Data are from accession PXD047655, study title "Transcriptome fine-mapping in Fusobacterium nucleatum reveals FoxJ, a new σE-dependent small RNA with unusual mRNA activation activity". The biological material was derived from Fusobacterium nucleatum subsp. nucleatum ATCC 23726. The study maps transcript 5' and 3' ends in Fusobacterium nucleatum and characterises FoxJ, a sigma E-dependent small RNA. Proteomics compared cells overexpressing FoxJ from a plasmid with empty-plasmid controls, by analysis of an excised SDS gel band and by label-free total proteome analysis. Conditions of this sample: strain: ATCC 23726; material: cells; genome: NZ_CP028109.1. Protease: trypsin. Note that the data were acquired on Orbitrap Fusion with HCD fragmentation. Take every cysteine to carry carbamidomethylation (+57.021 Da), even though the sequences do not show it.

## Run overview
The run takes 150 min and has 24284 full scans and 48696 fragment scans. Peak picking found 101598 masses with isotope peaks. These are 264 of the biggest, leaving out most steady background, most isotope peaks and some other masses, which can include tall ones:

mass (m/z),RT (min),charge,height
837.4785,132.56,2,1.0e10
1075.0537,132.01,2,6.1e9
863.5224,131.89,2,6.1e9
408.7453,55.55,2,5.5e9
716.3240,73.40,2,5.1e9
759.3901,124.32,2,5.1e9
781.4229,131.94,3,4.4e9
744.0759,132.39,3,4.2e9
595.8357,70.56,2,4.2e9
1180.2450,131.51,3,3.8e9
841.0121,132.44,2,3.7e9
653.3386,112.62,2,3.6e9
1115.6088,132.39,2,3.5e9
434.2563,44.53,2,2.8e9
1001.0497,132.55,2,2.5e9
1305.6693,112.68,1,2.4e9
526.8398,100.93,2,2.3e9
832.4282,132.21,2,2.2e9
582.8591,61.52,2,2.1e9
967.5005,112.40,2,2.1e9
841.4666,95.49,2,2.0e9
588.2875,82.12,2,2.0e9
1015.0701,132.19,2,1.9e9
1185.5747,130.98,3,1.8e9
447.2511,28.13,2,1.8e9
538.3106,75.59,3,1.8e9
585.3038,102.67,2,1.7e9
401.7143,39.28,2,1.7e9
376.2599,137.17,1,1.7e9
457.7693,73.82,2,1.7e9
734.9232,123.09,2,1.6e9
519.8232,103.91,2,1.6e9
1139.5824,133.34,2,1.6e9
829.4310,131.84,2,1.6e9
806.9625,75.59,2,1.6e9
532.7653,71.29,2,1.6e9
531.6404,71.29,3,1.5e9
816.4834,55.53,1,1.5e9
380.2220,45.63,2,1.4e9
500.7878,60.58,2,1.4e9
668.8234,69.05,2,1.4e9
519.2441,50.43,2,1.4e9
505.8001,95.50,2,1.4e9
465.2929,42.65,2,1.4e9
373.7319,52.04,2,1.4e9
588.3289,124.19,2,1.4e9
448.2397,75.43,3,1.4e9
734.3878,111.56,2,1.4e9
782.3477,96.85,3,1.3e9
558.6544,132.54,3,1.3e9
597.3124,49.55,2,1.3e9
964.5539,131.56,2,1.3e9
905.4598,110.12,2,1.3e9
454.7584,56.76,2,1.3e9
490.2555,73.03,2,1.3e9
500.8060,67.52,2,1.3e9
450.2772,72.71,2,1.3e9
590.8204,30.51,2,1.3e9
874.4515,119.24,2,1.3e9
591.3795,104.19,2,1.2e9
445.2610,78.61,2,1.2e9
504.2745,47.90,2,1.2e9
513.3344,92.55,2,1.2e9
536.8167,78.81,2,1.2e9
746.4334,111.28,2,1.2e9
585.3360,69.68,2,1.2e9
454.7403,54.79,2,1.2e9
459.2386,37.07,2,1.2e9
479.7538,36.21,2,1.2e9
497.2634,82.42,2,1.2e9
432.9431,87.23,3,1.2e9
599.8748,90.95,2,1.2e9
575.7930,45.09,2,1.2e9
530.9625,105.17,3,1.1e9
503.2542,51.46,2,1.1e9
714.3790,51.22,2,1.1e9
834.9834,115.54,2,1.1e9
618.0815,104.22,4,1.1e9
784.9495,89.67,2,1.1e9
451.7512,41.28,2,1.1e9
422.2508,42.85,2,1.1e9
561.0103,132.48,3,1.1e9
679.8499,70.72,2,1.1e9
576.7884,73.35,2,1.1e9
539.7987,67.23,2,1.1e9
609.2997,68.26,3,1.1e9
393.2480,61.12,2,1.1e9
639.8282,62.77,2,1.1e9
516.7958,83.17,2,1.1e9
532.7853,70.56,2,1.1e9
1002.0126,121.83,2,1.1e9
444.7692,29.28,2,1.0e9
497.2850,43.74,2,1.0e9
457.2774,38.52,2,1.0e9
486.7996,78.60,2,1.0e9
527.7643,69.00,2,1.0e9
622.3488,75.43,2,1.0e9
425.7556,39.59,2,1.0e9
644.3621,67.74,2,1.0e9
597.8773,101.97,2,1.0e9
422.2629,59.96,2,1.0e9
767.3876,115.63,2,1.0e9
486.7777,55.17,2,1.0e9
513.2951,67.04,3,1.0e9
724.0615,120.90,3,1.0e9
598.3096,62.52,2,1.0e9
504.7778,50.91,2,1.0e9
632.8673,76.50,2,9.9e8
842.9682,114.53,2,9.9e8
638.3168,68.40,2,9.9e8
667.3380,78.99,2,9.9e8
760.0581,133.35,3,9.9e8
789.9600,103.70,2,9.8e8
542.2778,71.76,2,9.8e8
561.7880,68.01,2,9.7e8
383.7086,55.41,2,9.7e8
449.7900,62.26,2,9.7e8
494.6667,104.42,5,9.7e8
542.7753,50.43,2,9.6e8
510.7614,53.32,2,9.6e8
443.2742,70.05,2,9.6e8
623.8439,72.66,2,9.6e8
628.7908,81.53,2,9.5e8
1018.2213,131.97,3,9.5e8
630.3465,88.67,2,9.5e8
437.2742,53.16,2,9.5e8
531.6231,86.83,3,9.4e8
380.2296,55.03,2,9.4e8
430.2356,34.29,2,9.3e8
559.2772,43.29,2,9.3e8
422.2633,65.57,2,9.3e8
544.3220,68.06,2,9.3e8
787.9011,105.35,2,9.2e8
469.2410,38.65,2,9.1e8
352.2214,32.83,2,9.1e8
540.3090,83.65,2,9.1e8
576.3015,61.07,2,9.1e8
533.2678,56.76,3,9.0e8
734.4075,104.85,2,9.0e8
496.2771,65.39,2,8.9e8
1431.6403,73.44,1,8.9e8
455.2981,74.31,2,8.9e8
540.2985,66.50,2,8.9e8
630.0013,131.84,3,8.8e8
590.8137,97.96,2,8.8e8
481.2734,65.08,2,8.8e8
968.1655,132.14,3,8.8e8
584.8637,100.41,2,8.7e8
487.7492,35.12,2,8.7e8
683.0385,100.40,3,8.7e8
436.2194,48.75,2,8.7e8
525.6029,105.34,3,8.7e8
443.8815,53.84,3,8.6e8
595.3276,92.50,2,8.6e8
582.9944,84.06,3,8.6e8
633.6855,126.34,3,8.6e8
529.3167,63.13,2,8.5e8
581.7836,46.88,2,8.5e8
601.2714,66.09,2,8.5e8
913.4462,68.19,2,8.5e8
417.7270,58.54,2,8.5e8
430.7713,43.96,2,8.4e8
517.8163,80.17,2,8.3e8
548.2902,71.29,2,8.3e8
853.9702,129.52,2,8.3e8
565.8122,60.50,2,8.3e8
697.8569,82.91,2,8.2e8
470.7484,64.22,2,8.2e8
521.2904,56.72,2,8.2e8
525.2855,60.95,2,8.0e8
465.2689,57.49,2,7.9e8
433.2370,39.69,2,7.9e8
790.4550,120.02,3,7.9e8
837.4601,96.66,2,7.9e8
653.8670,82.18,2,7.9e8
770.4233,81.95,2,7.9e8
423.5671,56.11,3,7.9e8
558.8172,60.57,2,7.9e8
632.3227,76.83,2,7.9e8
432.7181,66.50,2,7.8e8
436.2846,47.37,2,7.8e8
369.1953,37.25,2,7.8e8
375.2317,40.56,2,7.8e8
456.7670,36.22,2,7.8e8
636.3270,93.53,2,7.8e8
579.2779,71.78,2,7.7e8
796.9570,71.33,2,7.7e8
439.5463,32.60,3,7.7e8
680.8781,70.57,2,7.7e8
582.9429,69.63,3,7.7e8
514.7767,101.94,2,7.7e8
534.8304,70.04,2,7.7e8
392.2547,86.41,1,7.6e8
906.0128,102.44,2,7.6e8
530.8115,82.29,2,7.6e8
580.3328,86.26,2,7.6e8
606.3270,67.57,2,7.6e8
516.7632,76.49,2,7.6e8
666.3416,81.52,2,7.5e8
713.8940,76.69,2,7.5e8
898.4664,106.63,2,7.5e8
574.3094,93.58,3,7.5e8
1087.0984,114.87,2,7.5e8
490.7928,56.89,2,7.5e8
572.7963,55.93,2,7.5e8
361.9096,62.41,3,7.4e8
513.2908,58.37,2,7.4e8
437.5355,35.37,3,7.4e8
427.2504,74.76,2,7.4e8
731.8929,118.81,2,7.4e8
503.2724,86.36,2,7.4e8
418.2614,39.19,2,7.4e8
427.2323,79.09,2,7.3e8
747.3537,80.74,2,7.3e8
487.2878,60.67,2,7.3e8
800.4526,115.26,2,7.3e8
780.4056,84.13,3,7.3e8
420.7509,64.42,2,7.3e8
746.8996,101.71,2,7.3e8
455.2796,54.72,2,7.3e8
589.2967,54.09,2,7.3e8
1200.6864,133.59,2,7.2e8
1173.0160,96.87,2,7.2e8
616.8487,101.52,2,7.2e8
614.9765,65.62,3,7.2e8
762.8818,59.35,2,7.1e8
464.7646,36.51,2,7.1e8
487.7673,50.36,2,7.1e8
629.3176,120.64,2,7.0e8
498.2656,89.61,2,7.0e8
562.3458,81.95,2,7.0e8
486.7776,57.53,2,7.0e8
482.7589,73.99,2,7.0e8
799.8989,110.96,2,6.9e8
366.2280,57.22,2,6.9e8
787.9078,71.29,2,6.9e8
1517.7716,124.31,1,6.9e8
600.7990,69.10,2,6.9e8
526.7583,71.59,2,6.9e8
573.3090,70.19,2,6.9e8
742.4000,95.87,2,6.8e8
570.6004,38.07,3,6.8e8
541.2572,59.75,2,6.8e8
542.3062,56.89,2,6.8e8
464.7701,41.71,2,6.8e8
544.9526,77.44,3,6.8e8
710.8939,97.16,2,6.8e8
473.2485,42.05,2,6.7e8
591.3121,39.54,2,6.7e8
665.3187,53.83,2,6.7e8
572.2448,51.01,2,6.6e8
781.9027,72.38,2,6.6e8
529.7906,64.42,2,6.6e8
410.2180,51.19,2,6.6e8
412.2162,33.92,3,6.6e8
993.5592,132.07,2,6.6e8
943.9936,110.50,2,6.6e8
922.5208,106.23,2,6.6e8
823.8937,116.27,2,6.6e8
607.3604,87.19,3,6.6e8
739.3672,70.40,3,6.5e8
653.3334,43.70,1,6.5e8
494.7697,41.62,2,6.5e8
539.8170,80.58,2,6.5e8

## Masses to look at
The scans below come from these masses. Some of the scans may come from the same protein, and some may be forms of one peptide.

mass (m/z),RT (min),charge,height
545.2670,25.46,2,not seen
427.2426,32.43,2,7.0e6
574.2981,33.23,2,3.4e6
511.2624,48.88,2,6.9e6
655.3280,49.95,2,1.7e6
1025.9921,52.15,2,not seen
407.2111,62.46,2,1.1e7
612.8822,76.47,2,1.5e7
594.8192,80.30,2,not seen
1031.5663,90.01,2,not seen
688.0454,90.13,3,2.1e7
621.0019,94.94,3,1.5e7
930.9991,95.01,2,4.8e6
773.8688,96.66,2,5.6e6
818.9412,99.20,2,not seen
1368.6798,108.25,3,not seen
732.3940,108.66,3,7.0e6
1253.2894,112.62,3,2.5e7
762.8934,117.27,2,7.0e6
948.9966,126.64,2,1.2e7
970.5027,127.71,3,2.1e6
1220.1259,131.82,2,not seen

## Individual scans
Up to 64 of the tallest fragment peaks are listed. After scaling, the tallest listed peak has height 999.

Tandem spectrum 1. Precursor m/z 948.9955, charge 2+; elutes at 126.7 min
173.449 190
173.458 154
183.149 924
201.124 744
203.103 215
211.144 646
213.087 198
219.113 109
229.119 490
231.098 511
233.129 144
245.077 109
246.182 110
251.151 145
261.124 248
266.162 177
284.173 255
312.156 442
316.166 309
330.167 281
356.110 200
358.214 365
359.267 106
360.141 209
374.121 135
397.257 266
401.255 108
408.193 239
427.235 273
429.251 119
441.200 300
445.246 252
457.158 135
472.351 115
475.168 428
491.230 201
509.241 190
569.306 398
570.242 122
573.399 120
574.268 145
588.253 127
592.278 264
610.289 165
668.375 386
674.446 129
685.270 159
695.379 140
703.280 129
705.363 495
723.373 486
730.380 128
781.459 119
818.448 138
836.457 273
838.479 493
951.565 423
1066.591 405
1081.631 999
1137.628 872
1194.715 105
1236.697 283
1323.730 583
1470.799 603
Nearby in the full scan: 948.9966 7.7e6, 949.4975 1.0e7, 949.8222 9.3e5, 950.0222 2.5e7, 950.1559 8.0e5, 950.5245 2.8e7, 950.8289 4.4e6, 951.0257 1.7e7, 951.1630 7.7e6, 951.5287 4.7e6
Fragment assignments: [(246.182, "y2"), (359.267, "y3"), (472.351, "y4"), (573.399, "y5"), (674.446, "y6"), (1081.631, "y9"), (1194.715, "y10"), (229.119, "b2"), (330.167, "b3"), (588.253, "b5"), (703.280, "b6"), (312.156, "b3-H2O"), (441.200, "b4-H2O"), (570.242, "b5-H2O"), (685.270, "b6-H2O"), (201.124, "a2"), (356.110, "int. EED-H2O"), (360.141, "int. TEE"), (374.121, "int. EED"), (408.193, "int. PYF"), (475.168, "int. TEED"), (509.241, "int. PYFT"), (610.289, "int. PYFTT"), (723.373, "int. PYFTTL")]
First choice: DLTEEDIPYFTTLIVK, very strong, 99%
Source protein: Cobalt-precorrin-2 C(20)-methyltransferase (cobI, D5RA02)

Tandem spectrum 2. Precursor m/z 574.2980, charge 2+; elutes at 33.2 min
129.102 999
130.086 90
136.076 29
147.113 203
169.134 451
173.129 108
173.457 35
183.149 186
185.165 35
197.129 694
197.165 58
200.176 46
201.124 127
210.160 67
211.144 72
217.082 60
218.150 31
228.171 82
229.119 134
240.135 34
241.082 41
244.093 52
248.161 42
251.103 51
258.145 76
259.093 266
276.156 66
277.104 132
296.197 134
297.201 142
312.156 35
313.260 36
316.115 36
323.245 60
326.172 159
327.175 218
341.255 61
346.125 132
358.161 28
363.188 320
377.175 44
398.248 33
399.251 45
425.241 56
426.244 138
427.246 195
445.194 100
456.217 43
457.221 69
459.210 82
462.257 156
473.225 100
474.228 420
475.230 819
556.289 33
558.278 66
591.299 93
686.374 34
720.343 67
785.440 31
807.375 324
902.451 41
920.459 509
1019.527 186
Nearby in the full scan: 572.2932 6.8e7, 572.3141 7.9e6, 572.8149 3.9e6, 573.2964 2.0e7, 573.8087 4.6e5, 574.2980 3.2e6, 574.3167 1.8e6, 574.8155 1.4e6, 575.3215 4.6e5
Fragment assignments: [(147.113, "y1"), (276.156, "y2"), (363.188, "y3"), (462.257, "y4"), (591.299, "y5"), (720.343, "y6"), (807.375, "y7"), (920.459, "y8"), (1019.527, "y9"), (129.102, "y1-H2O"), (130.086, "y1-NH3"), (258.145, "y2-H2O"), (902.451, "y8-H2O"), (346.125, "int. SEE"), (358.161, "int. EEV"), (445.194, "int. SEEV"), (459.210, "int. ISEE")]
First choice: QVISEEVSEK, very strong, 99%
Source protein: a variant or close relative of Penicillin-binding protein, transpeptidase domain protein (ftsI, D5RCE1)

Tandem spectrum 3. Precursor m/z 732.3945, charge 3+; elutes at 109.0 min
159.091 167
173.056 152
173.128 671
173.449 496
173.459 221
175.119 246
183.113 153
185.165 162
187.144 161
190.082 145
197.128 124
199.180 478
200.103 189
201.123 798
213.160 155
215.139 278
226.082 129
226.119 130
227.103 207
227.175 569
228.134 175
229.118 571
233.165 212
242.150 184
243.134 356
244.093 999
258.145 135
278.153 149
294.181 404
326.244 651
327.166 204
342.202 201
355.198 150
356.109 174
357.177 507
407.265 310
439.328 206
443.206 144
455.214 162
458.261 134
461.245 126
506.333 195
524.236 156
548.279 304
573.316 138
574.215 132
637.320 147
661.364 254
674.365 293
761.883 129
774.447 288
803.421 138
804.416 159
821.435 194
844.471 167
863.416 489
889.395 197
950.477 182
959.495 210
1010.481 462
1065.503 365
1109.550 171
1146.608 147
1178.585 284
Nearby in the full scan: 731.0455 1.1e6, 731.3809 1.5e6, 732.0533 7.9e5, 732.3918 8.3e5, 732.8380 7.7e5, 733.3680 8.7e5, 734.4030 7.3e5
Fragment assignments: no ion series assigned
First choice: unknown

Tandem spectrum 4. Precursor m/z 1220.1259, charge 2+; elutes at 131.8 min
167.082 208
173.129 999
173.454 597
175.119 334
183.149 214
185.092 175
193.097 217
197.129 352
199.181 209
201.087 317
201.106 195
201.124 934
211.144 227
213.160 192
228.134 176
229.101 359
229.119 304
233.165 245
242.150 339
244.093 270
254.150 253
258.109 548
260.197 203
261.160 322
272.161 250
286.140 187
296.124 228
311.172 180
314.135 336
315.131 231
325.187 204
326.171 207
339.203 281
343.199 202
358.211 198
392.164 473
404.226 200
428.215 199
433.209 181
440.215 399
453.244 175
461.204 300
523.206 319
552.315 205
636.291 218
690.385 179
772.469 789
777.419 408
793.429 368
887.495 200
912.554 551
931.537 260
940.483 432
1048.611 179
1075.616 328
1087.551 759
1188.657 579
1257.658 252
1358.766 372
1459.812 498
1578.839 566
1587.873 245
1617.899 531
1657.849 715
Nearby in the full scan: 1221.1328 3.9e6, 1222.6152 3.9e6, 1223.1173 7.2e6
Fragment assignments: [(175.119, "y1"), (772.469, "y7"), (887.495, "y8"), (1188.657, "y11"), (1358.766, "y13"), (1459.812, "y14"), (1587.873, "y15")]
First choice: DYPSEFIQTGISTIDGLNTLVR, strong, 90%
Source protein: V-type ATP synthase beta chain (atpB, Q8RI79)

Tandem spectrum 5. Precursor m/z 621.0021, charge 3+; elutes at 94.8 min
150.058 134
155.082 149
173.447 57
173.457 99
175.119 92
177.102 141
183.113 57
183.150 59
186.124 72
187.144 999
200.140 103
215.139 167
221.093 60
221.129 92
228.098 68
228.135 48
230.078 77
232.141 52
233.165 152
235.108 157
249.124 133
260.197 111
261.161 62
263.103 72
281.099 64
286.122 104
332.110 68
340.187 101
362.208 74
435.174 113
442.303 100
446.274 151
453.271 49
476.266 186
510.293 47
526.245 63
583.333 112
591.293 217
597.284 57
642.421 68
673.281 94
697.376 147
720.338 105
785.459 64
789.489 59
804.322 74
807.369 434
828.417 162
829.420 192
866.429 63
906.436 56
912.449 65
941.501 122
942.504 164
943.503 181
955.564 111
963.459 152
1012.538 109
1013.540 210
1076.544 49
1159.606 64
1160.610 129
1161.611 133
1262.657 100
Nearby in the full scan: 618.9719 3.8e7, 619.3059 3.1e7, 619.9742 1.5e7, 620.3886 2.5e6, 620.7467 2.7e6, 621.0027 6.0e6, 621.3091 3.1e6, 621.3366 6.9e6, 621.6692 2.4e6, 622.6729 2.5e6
Fragment assignments: [(175.119, "y1"), (232.141, "y2"), (476.266, "y4"), (591.293, "y5"), (720.338, "y6"), (807.369, "y7"), (906.436, "y8"), (963.459, "y9"), (1076.544, "y10"), (261.161, "b2"), (446.274, "b4"), (785.459, "b7"), (955.564, "b9"), (233.165, "a2"), (332.110, "int. SED"), (340.187, "int. PLE"), (453.271, "int. PLEL"), (510.293, "int. PLELG")]
First choice: FLGKPLELGVSEDMIGR, very strong, 99%
Source protein: V-type ATP synthase beta chain (atpB, Q8RI79)

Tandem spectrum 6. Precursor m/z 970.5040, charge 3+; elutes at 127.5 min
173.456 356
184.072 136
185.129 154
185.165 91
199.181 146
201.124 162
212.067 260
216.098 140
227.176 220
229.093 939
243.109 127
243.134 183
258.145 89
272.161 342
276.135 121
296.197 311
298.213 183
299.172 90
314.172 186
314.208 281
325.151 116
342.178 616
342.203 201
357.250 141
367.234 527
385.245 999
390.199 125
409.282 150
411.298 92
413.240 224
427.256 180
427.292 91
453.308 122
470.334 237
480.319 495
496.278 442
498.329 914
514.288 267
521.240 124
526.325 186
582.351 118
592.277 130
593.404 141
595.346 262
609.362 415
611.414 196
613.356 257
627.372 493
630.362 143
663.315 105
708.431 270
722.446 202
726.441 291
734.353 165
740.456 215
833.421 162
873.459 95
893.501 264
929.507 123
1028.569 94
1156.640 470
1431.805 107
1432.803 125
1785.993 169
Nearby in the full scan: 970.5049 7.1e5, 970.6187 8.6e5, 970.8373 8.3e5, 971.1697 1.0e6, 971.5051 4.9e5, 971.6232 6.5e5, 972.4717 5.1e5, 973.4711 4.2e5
Fragment assignments: [(390.199, "y3"), (521.240, "y4"), (592.277, "y5"), (663.315, "y6"), (734.353, "y7"), (833.421, "y8"), (1156.640, "y11"), (1431.805, "y13"), (1785.993, "y17"), (893.501, "y17++"), (229.093, "b2"), (342.178, "b3"), (258.145, "y2-H2O"), (212.067, "b2-NH3"), (325.151, "b3-NH3"), (630.362, "int. PGSIFK"), (1432.803, "y13 isotope")]
First choice: NNIFQSQYEPGSIFKPLIVAAAMNEK, strong, 90%
Source protein: Penicillin-binding protein, transpeptidase domain protein (ftsI, D5RCE1)

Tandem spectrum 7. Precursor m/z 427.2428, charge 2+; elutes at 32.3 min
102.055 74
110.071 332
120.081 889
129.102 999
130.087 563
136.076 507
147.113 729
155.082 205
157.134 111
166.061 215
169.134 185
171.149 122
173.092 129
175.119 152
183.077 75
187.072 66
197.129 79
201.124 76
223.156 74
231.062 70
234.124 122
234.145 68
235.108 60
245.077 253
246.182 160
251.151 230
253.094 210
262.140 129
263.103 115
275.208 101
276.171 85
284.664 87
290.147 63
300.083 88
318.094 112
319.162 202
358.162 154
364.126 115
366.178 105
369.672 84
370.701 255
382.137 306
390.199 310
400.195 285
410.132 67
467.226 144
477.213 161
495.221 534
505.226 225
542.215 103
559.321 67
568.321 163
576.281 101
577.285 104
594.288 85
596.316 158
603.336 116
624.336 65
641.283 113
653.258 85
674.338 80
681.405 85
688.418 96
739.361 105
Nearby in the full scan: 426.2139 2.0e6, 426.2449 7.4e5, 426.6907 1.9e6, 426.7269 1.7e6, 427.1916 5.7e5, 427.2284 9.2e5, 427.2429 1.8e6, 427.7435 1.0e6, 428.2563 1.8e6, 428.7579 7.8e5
Fragment assignments: [(147.113, "y1"), (246.182, "y2"), (603.336, "y5"), (370.701, "y6++"), (251.151, "b2"), (366.178, "b3"), (495.221, "b4"), (129.102, "y1-H2O"), (130.087, "y1-NH3"), (477.213, "b4-H2O"), (223.156, "a2"), (467.226, "a4"), (358.162, "int. DEI"), (364.126, "int. HDE-H2O"), (382.137, "int. HDE"), (102.055, "imm E"), (110.071, "imm H")]
First choice: IHDEIVK, very strong, 99%
Source protein: Penicillin-binding protein, transpeptidase domain protein (ftsI, D5RCE1)

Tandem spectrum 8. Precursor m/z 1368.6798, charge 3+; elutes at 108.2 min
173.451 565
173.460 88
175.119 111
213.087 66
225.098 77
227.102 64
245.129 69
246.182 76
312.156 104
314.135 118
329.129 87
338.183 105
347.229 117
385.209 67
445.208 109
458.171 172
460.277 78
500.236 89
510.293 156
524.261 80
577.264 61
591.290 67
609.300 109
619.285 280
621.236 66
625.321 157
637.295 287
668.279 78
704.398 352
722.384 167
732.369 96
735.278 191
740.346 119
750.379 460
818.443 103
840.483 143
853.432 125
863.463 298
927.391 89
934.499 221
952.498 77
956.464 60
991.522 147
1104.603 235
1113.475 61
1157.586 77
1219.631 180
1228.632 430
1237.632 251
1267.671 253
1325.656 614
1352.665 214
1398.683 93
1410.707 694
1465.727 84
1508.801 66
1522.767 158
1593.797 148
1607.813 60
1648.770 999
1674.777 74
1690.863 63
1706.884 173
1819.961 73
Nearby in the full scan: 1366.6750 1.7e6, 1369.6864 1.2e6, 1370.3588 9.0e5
Fragment assignments: no ion series assigned
First choice: no reliable match

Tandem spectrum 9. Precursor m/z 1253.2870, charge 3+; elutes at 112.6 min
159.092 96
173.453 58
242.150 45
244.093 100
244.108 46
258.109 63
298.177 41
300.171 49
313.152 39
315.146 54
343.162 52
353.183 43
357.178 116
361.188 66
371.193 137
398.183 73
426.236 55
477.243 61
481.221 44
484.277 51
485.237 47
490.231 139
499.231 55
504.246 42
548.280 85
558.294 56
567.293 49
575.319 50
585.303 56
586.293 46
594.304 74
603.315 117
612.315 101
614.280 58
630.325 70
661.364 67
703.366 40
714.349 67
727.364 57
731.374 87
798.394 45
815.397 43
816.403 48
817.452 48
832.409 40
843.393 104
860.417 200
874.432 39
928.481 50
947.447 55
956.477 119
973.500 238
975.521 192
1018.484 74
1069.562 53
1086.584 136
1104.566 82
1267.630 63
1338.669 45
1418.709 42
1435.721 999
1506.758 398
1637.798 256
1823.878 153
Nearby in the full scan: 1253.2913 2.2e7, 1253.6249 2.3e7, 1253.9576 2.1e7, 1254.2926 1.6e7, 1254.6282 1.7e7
Fragment assignments: no ion series assigned
First choice: not identified

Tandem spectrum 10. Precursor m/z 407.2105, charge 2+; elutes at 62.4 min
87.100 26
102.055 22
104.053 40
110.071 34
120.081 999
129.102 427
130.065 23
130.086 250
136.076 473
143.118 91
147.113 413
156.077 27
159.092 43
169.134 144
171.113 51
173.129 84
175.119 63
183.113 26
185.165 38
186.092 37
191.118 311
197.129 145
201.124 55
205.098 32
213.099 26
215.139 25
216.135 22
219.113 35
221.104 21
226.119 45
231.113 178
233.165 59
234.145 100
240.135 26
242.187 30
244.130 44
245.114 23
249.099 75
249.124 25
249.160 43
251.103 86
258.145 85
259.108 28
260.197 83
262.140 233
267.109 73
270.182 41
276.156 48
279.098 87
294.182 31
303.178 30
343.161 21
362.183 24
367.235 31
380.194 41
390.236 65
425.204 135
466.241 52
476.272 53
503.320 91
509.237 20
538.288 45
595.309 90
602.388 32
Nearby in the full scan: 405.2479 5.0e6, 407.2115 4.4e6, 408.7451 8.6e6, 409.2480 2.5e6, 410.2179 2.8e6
Fragment assignments: [(147.113, "y1"), (262.140, "y2"), (425.204, "y3"), (538.288, "y4"), (595.309, "y5"), (219.113, "b2"), (129.102, "y1-H2O"), (130.086, "y1-NH3"), (244.130, "y2-H2O"), (245.114, "y2-NH3"), (191.118, "a2"), (143.118, "int. GL-CO"), (171.113, "int. GL"), (205.098, "int. FG"), (251.103, "int. YD-CO"), (279.098, "int. YD"), (120.081, "imm F"), (136.076, "imm Y")]
First choice: AFGLYDK, very strong, 98%
Source protein: Penicillin-binding protein, transpeptidase domain protein (ftsI, D5RCE1)

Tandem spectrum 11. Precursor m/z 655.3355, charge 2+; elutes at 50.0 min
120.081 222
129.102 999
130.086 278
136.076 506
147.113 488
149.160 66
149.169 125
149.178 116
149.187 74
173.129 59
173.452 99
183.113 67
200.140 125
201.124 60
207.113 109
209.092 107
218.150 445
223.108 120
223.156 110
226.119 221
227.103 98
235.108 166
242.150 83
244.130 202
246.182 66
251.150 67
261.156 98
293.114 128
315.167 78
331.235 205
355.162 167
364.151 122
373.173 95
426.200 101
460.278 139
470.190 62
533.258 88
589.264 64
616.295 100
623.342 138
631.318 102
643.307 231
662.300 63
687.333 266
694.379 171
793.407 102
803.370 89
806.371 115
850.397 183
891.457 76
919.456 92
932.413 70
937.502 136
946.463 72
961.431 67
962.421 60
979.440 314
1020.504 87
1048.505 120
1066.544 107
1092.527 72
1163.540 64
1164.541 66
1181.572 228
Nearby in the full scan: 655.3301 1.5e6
Fragment assignments: [(147.113, "y1"), (218.150, "y2"), (331.235, "y3"), (460.278, "y4"), (623.342, "y5"), (694.379, "y6"), (937.502, "y9"), (1066.544, "y10"), (1181.572, "y11"), (244.130, "b2"), (373.173, "b3"), (616.295, "b6"), (687.333, "b7"), (850.397, "b8"), (979.440, "b9"), (1092.527, "b10"), (129.102, "y1-H2O"), (130.086, "y1-NH3"), (200.140, "y2-H2O"), (201.124, "y2-NH3"), (1164.541, "y11-NH3"), (226.119, "b2-H2O"), (227.103, "b2-NH3"), (355.162, "b3-H2O"), (961.431, "b9-H2O"), (962.421, "b9-NH3"), (207.113, "int. AY-CO"), (235.108, "int. AY"), (293.114, "int. YE"), (315.167, "int. GSVA"), (364.151, "int. AYE"), (136.076, "imm Y")]
First choice: KDEGSVAYEIAK, very strong, 99%
Source protein: Cobalt-precorrin-2 C(20)-methyltransferase (cobI, D5RA02)

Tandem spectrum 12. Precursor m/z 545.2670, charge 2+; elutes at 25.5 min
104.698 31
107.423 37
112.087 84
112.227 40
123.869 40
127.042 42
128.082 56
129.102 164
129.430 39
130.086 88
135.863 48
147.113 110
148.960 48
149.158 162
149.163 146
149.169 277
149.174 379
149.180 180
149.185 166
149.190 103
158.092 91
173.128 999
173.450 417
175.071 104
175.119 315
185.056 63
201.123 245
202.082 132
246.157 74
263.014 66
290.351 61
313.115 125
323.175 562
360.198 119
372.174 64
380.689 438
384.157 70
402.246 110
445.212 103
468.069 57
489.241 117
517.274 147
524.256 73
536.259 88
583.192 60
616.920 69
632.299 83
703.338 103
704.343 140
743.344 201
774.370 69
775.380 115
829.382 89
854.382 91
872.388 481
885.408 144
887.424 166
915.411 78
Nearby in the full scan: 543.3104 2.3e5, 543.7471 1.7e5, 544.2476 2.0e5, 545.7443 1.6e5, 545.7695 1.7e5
Fragment assignments: [(175.119, "y1"), (246.157, "y2"), (360.198, "y3"), (489.241, "y4"), (323.175, "y5++"), (380.689, "y6++"), (445.212, "y7++"), (201.123, "b2"), (915.411, "b8"), (158.092, "y1-NH3"), (743.344, "y6-NH3"), (372.174, "y6-NH3++"), (872.388, "y7-NH3"), (173.128, "a2"), (887.424, "a8"), (536.259, "parent-H2O++"), (112.087, "imm R-NH3")]
First choice: SLEDRENAR, very strong, 98%
Source protein: Cobalt-precorrin-2 C(20)-methyltransferase (cobI, D5RA02)

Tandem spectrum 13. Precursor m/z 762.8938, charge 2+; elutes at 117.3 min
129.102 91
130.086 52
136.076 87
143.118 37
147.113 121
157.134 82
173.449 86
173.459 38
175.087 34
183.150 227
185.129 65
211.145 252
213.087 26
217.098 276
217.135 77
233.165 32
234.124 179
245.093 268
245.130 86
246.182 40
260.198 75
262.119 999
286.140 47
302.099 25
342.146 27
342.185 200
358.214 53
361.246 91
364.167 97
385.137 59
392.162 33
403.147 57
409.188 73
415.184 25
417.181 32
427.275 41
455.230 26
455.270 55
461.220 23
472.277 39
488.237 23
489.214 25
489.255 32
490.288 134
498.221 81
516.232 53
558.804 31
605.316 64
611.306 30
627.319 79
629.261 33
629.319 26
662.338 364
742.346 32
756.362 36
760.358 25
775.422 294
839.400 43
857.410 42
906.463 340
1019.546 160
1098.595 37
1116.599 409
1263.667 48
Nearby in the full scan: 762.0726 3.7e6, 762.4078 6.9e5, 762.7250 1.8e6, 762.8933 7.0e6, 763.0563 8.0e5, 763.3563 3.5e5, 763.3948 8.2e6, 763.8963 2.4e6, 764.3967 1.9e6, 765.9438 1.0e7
Fragment assignments: [(147.113, "y1"), (260.198, "y2"), (361.246, "y3"), (490.288, "y4"), (605.316, "y5"), (662.338, "y6"), (775.422, "y7"), (906.463, "y8"), (1019.546, "y9"), (1116.599, "y10"), (558.804, "y10++"), (1263.667, "y11"), (262.119, "b2"), (409.188, "b3"), (129.102, "y1-H2O"), (130.086, "y1-NH3"), (472.277, "y4-H2O"), (1098.595, "y10-H2O"), (245.093, "b2-NH3"), (392.162, "b3-NH3"), (489.214, "b4-NH3"), (234.124, "a2"), (183.150, "int. PL-CO"), (211.145, "int. PL"), (217.135, "int. FP-CO"), (245.130, "int. FP"), (286.140, "int. IGD"), (302.099, "int. GDE"), (342.185, "int. PLM"), (358.214, "int. FPL"), (403.147, "int. GDET"), (415.184, "int. IGDE"), (417.181, "int. MIGD"), (455.270, "int. PLMI"), (489.255, "int. FPLM"), (627.319, "int. PLMIGD")]
First choice: FNFPLMIGDETLK, very strong, 99%
Source protein: Cobalt-precorrin-2 C(20)-methyltransferase (cobI, D5RA02)

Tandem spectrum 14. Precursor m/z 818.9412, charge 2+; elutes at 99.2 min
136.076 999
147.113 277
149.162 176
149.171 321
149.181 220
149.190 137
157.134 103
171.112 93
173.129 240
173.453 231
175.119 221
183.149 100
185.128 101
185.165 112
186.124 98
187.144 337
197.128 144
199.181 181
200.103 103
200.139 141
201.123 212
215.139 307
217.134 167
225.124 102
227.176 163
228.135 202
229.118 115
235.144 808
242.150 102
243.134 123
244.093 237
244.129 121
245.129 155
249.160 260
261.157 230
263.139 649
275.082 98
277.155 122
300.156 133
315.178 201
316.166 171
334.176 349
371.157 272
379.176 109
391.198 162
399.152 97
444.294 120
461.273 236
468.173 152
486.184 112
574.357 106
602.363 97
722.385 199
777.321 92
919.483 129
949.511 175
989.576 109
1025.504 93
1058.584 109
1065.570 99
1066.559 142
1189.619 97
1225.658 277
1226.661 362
Fragment assignments: [(147.113, "y1"), (261.157, "y2"), (461.273, "y4"), (574.357, "y5"), (1058.584, "y9"), (1189.619, "y10"), (263.139, "b2"), (334.176, "b3"), (244.129, "y2-NH3"), (245.129, "b2-H2O"), (316.166, "b3-H2O"), (235.144, "a2"), (136.076, "imm Y")]
First choice: YVALMNEQLLSINK via the M+1 peak, very strong, 99%
Source protein: Penicillin-binding protein, transpeptidase domain protein (ftsI, D5RCE1)

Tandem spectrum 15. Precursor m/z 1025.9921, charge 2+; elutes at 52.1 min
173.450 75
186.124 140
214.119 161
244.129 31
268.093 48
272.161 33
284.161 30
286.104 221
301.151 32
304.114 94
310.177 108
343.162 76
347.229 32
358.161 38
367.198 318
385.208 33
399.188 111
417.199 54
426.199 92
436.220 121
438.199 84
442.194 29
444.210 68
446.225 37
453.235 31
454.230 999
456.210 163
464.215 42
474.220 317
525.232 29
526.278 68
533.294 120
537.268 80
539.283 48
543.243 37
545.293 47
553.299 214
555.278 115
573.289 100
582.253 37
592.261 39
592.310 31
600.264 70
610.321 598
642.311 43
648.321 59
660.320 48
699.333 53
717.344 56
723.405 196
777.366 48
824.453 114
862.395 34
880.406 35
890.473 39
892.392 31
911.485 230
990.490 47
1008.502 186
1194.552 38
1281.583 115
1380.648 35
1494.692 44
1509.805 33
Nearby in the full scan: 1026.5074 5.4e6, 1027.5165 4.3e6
Fragment assignments: [(347.229, "y3"), (533.294, "y5"), (648.321, "y6"), (777.366, "y7"), (892.392, "y8"), (1194.552, "y11"), (1281.583, "y12"), (1380.648, "y13"), (1494.692, "y14"), (214.119, "b2"), (343.162, "b3"), (444.210, "b4"), (426.199, "b4-H2O"), (539.283, "b5-H2O"), (186.124, "a2")]
First choice: NVETINVSSSKDEN(deam)GESIK, very strong, 99%
Source protein: Penicillin-binding protein, transpeptidase domain protein (ftsI, D5RCE1)

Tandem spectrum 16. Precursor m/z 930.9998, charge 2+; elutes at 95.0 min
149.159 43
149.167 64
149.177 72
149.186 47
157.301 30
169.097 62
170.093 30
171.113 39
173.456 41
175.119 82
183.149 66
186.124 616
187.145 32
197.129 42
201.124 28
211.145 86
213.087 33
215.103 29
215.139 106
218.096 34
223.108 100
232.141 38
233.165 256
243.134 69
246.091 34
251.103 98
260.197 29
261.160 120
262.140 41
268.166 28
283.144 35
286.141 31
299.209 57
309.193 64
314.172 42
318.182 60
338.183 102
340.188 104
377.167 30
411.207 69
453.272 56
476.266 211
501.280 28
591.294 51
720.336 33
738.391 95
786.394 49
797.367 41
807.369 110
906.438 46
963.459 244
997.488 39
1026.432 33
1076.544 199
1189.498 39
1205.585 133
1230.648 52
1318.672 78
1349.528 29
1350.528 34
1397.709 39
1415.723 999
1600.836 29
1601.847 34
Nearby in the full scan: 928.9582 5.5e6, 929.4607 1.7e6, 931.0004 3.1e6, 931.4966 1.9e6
The same neutral mass as scan 5, at another charge and at about the same time. Shared peaks include scan 5's y2, y4, y5, y6, y7, y8, y9 and y10.
Fragment assignments: [(175.119, "y1"), (232.141, "y2"), (476.266, "y4"), (591.294, "y5"), (720.336, "y6"), (807.369, "y7"), (906.438, "y8"), (963.459, "y9"), (1076.544, "y10"), (1205.585, "y11"), (1318.672, "y12"), (1415.723, "y13"), (1600.836, "y15"), (261.160, "b2"), (318.182, "b3"), (1397.709, "y13-H2O"), (233.165, "a2"), (171.113, "int. LG"), (183.149, "int. PL-CO"), (186.124, "int. GK"), (211.145, "int. PL"), (299.209, "int. LGK"), (340.188, "int. PLE"), (453.272, "int. PLEL"), (1601.847, "y15 isotope")]
First choice: FLGKPLELGVSEDMIGR, very strong, 99%
Source protein: V-type ATP synthase beta chain (atpB, Q8RI79)
Likely co-fragmented peptide: ELAFYNQSLTGYVDDK (2+), giving b2 243.134, y2 262.140, b3 314.172, y3 377.167, y7 797.367, y9 997.488

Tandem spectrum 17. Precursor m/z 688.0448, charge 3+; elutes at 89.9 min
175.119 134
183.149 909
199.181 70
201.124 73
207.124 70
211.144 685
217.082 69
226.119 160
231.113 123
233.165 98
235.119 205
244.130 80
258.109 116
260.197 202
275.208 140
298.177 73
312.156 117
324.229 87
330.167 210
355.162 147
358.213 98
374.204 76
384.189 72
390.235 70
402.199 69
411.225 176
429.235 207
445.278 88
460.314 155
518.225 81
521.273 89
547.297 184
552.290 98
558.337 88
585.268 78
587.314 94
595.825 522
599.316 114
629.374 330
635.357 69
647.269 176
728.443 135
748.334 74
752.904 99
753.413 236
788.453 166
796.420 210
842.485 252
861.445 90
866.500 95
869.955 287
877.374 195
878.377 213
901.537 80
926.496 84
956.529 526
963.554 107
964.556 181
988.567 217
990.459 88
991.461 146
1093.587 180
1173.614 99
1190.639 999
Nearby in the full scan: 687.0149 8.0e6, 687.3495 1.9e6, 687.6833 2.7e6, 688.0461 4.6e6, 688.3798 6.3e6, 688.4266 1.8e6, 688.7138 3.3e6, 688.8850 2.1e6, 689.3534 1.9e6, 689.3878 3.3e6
Fragment assignments: [(175.119, "y1"), (629.374, "y6"), (728.443, "y7"), (842.485, "y8"), (956.529, "y9"), (1093.587, "y10"), (547.297, "y10++"), (1190.639, "y11"), (595.825, "y11++"), (796.420, "y16++"), (869.955, "y17++"), (926.496, "y18++"), (211.144, "b2"), (324.229, "b3"), (752.904, "b15++"), (1173.614, "y11-NH3"), (587.314, "y11-NH3++"), (861.445, "y17-NH3++"), (183.149, "a2"), (207.124, "int. PH-CO"), (235.119, "int. PH"), (358.213, "int. PIF")]
First choice: LPIFSGSGLPHNNVAAQIAR, very strong, 99%
Source protein: V-type ATP synthase beta chain (atpB, Q8RI79)

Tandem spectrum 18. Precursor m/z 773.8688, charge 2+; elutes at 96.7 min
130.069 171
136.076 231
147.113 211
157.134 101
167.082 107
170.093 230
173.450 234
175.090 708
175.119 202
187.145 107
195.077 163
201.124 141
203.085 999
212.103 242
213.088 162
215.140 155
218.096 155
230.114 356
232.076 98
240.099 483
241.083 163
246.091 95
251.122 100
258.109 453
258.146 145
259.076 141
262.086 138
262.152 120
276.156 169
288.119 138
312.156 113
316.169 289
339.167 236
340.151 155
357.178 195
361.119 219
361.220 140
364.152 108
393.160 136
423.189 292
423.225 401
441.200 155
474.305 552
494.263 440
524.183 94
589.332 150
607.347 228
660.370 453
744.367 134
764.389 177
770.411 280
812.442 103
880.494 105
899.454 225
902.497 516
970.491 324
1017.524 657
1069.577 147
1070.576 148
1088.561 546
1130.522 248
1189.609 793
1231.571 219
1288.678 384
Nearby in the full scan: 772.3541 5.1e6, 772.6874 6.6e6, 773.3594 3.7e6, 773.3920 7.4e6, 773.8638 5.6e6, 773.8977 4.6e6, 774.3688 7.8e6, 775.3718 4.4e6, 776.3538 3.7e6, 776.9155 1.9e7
Fragment assignments: [(147.113, "y1"), (276.156, "y2"), (423.225, "y3"), (494.263, "y4"), (607.347, "y5"), (770.411, "y6"), (899.454, "y7"), (970.491, "y8"), (1130.522, "y9"), (1231.571, "y10"), (203.085, "b2"), (316.169, "b3"), (258.146, "y2-H2O"), (589.332, "y5-H2O"), (175.090, "a2"), (361.119, "int. CAE"), (364.152, "int. AEY"), (524.183, "int. CAEY"), (136.076, "imm Y")]
First choice: MALTCAEYLAFEK, very strong, 99%
Source protein: V-type ATP synthase beta chain (atpB, Q8RI79)
Likely co-fragmented peptide: QEVTADEIADIVSR (2+), giving y1 175.119, b2 258.109, y2 262.152, b3 357.178, y3 361.220, y4 474.305, y6 660.370, y8 902.497, y9 1017.524, y10 1088.561, y11 1189.609, y12 1288.678

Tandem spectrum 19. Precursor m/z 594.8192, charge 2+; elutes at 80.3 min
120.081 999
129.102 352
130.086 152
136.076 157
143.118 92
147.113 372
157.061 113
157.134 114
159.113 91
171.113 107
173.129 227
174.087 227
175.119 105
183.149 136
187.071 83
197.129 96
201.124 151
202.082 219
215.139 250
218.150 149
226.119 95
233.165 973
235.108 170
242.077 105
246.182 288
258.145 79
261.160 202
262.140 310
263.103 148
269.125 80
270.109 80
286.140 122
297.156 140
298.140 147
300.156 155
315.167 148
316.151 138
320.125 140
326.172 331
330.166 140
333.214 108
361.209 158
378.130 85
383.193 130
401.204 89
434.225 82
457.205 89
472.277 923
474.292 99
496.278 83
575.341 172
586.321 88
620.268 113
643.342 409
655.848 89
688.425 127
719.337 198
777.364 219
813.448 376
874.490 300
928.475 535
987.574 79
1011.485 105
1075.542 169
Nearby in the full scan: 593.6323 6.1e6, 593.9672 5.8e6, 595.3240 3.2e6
Fragment assignments: [(147.113, "y1"), (262.140, "y2"), (472.277, "y4"), (586.321, "y5"), (643.342, "y6"), (813.448, "y8"), (928.475, "y9"), (1075.542, "y10"), (261.160, "b2"), (129.102, "y1-H2O"), (130.086, "y1-NH3"), (233.165, "a2"), (143.118, "int. GL-CO"), (171.113, "int. GL"), (235.108, "int. FD-CO"), (263.103, "int. FD"), (269.125, "int. GNP"), (286.140, "int. DGL"), (320.125, "int. FDG"), (326.172, "int. PID"), (120.081, "imm F")]
First choice: IFDGLGNPIDK, very strong, 99%
Source protein: V-type ATP synthase beta chain (atpB, Q8RI79)

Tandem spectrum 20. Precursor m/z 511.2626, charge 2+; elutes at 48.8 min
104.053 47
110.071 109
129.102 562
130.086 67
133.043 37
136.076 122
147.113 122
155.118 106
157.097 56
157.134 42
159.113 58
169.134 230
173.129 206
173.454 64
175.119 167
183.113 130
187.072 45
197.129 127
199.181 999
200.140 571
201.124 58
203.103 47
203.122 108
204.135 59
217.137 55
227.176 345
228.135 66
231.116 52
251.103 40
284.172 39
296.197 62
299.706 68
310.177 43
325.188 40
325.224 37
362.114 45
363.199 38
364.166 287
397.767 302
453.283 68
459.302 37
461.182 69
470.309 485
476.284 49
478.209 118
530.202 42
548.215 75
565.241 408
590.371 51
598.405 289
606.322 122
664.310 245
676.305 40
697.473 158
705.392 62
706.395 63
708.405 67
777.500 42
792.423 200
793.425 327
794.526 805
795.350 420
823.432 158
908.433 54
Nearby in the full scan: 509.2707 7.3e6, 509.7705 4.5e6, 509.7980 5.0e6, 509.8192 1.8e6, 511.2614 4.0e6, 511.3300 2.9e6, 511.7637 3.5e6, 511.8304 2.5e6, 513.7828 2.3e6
Fragment assignments: [(147.113, "y1"), (204.135, "y2"), (364.166, "y3"), (478.209, "y4"), (565.241, "y5"), (664.310, "y6"), (795.350, "y7"), (908.433, "y8"), (227.176, "b2"), (129.102, "y1-H2O"), (130.086, "y1-NH3"), (461.182, "y4-NH3"), (548.215, "y5-NH3"), (199.181, "a2"), (362.114, "int. SNC"), (104.053, "imm M"), (133.043, "imm C(cam)")]
First choice: IIMVSNCGK, very strong, 99%
Source protein: Cobalt-precorrin-2 C(20)-methyltransferase (cobI, D5RA02)

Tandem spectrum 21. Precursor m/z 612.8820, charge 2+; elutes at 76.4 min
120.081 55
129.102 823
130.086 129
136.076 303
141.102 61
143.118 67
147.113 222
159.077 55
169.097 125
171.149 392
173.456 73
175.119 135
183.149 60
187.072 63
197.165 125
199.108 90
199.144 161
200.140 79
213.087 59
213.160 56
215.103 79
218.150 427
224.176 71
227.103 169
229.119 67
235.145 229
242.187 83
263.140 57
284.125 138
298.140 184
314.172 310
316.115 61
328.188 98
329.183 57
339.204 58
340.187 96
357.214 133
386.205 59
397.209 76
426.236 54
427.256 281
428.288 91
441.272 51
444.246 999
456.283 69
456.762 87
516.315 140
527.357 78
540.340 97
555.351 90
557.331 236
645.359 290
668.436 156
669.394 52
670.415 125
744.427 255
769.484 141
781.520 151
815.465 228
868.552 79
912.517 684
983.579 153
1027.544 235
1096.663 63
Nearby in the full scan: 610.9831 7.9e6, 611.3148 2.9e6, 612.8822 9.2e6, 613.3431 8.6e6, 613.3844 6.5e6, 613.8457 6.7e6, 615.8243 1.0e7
Fragment assignments: [(147.113, "y1"), (218.150, "y2"), (444.246, "y4"), (557.331, "y5"), (670.415, "y6"), (769.484, "y7"), (868.552, "y8"), (983.579, "y9"), (1096.663, "y10"), (242.187, "b2"), (357.214, "b3"), (456.283, "b4"), (555.351, "b5"), (668.436, "b6"), (781.520, "b7"), (129.102, "y1-H2O"), (130.086, "y1-NH3"), (200.140, "y2-H2O"), (329.183, "y3-H2O"), (426.236, "y4-H2O"), (224.176, "b2-H2O"), (339.204, "b3-H2O"), (340.187, "b3-NH3"), (428.288, "a4"), (527.357, "a5"), (298.140, "int. PEA"), (328.188, "int. LDV"), (427.256, "int. LDVV")]
First choice: KLDVVILPEAK, very strong, 99%
Source protein: Cobalt-precorrin-2 C(20)-methyltransferase (cobI, D5RA02)
Likely co-fragmented peptide: VVDPAVEIVER (2+), giving y1 175.119, b2 199.144, b3 314.172, y4 516.315, y5 645.359, y6 744.427, y7 815.465, y8 912.517, y9 1027.544

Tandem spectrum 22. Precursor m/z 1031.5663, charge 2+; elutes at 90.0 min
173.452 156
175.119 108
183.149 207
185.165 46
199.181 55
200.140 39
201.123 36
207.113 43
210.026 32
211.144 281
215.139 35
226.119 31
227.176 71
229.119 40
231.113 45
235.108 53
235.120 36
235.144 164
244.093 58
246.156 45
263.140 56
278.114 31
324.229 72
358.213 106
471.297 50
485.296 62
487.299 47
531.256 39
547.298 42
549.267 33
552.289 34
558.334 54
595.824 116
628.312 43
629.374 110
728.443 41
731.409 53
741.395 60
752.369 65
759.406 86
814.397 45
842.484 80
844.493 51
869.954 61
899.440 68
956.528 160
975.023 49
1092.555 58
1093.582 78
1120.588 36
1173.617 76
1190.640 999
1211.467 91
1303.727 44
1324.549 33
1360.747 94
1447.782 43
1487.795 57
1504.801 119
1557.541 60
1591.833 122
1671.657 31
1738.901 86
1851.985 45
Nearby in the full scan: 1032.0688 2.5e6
Same neutral mass as scan 17, in a different charge state and at about the same time. Recurring here: scan 17's y7, y8, y9, y10, y10++, y11, y11++ and y17++.
Fragment assignments: [(175.119, "y1"), (246.156, "y2"), (487.299, "y4"), (629.374, "y6"), (728.443, "y7"), (842.484, "y8"), (956.528, "y9"), (1093.582, "y10"), (547.298, "y10++"), (1190.640, "y11"), (595.824, "y11++"), (1303.727, "y12"), (1360.747, "y13"), (1447.782, "y14"), (1591.833, "y16"), (1738.901, "y17"), (869.954, "y17++"), (1851.985, "y18"), (975.023, "y19++"), (211.144, "b2"), (324.229, "b3"), (471.297, "b4"), (558.334, "b5"), (759.406, "b8"), (1504.801, "b15"), (1173.617, "y11-NH3"), (741.395, "b8-H2O"), (183.149, "a2"), (731.409, "a8"), (207.113, "int. FS-CO"), (235.108, "int. FS"), (235.120, "int. PH"), (358.213, "int. PIF")]
First choice: LPIFSGSGLPHNNVAAQIAR, very strong, 99%
Source protein: V-type ATP synthase beta chain (atpB, Q8RI79)

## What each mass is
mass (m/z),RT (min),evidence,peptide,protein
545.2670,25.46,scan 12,SLEDRENAR,cobI
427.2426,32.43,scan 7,IHDEIVK,ftsI
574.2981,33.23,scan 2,QVISEEVSEK,a variant or close relative of ftsI
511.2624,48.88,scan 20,IIMVSNCGK,cobI
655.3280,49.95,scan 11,KDEGSVAYEIAK,cobI
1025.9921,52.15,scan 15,NVETINVSSSKDEN(deam)GESIK,ftsI
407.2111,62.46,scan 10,AFGLYDK,ftsI
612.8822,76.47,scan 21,KLDVVILPEAK,cobI
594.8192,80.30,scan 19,IFDGLGNPIDK,atpB
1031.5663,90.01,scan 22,LPIFSGSGLPHNNVAAQIAR,atpB
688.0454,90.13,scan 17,LPIFSGSGLPHNNVAAQIAR,atpB
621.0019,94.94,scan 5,FLGKPLELGVSEDMIGR,atpB
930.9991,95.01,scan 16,FLGKPLELGVSEDMIGR,atpB
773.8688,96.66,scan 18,MALTCAEYLAFEK,atpB
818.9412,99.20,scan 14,YVALMNEQLLSINK via the M+1 peak,ftsI
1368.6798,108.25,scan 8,unknown,-
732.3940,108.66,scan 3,unknown,-
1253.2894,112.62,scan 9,unknown,-
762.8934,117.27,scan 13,FNFPLMIGDETLK,cobI
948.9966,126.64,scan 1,DLTEEDIPYFTTLIVK,cobI
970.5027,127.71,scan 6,NNIFQSQYEPGSIFKPLIVAAAMNEK,ftsI
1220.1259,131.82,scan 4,DYPSEFIQTGISTIDGLNTLVR,atpB

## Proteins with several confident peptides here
- Scans 1, 11, 12, 13, 20 and 21: 6 peptides of Cobalt-precorrin-2 C(20)-methyltransferase (cobI, D5RA02). These scans cover residues 28-50, 69-77, 137-149, 194-202 and 213-228 of its 240 residues.
- Scans 2, 6, 7, 10, 14 and 15: 6 peptides of Penicillin-binding protein, transpeptidase domain protein (ftsI, D5RCE1) or of its close relatives.
- Scans 4, 5, 16, 17, 18, 19 and 22: 5 peptides of V-type ATP synthase beta chain (atpB, Q8RI79). These scans cover residues 72-99, 122-143, 147-166 and 227-239 of its 458 residues.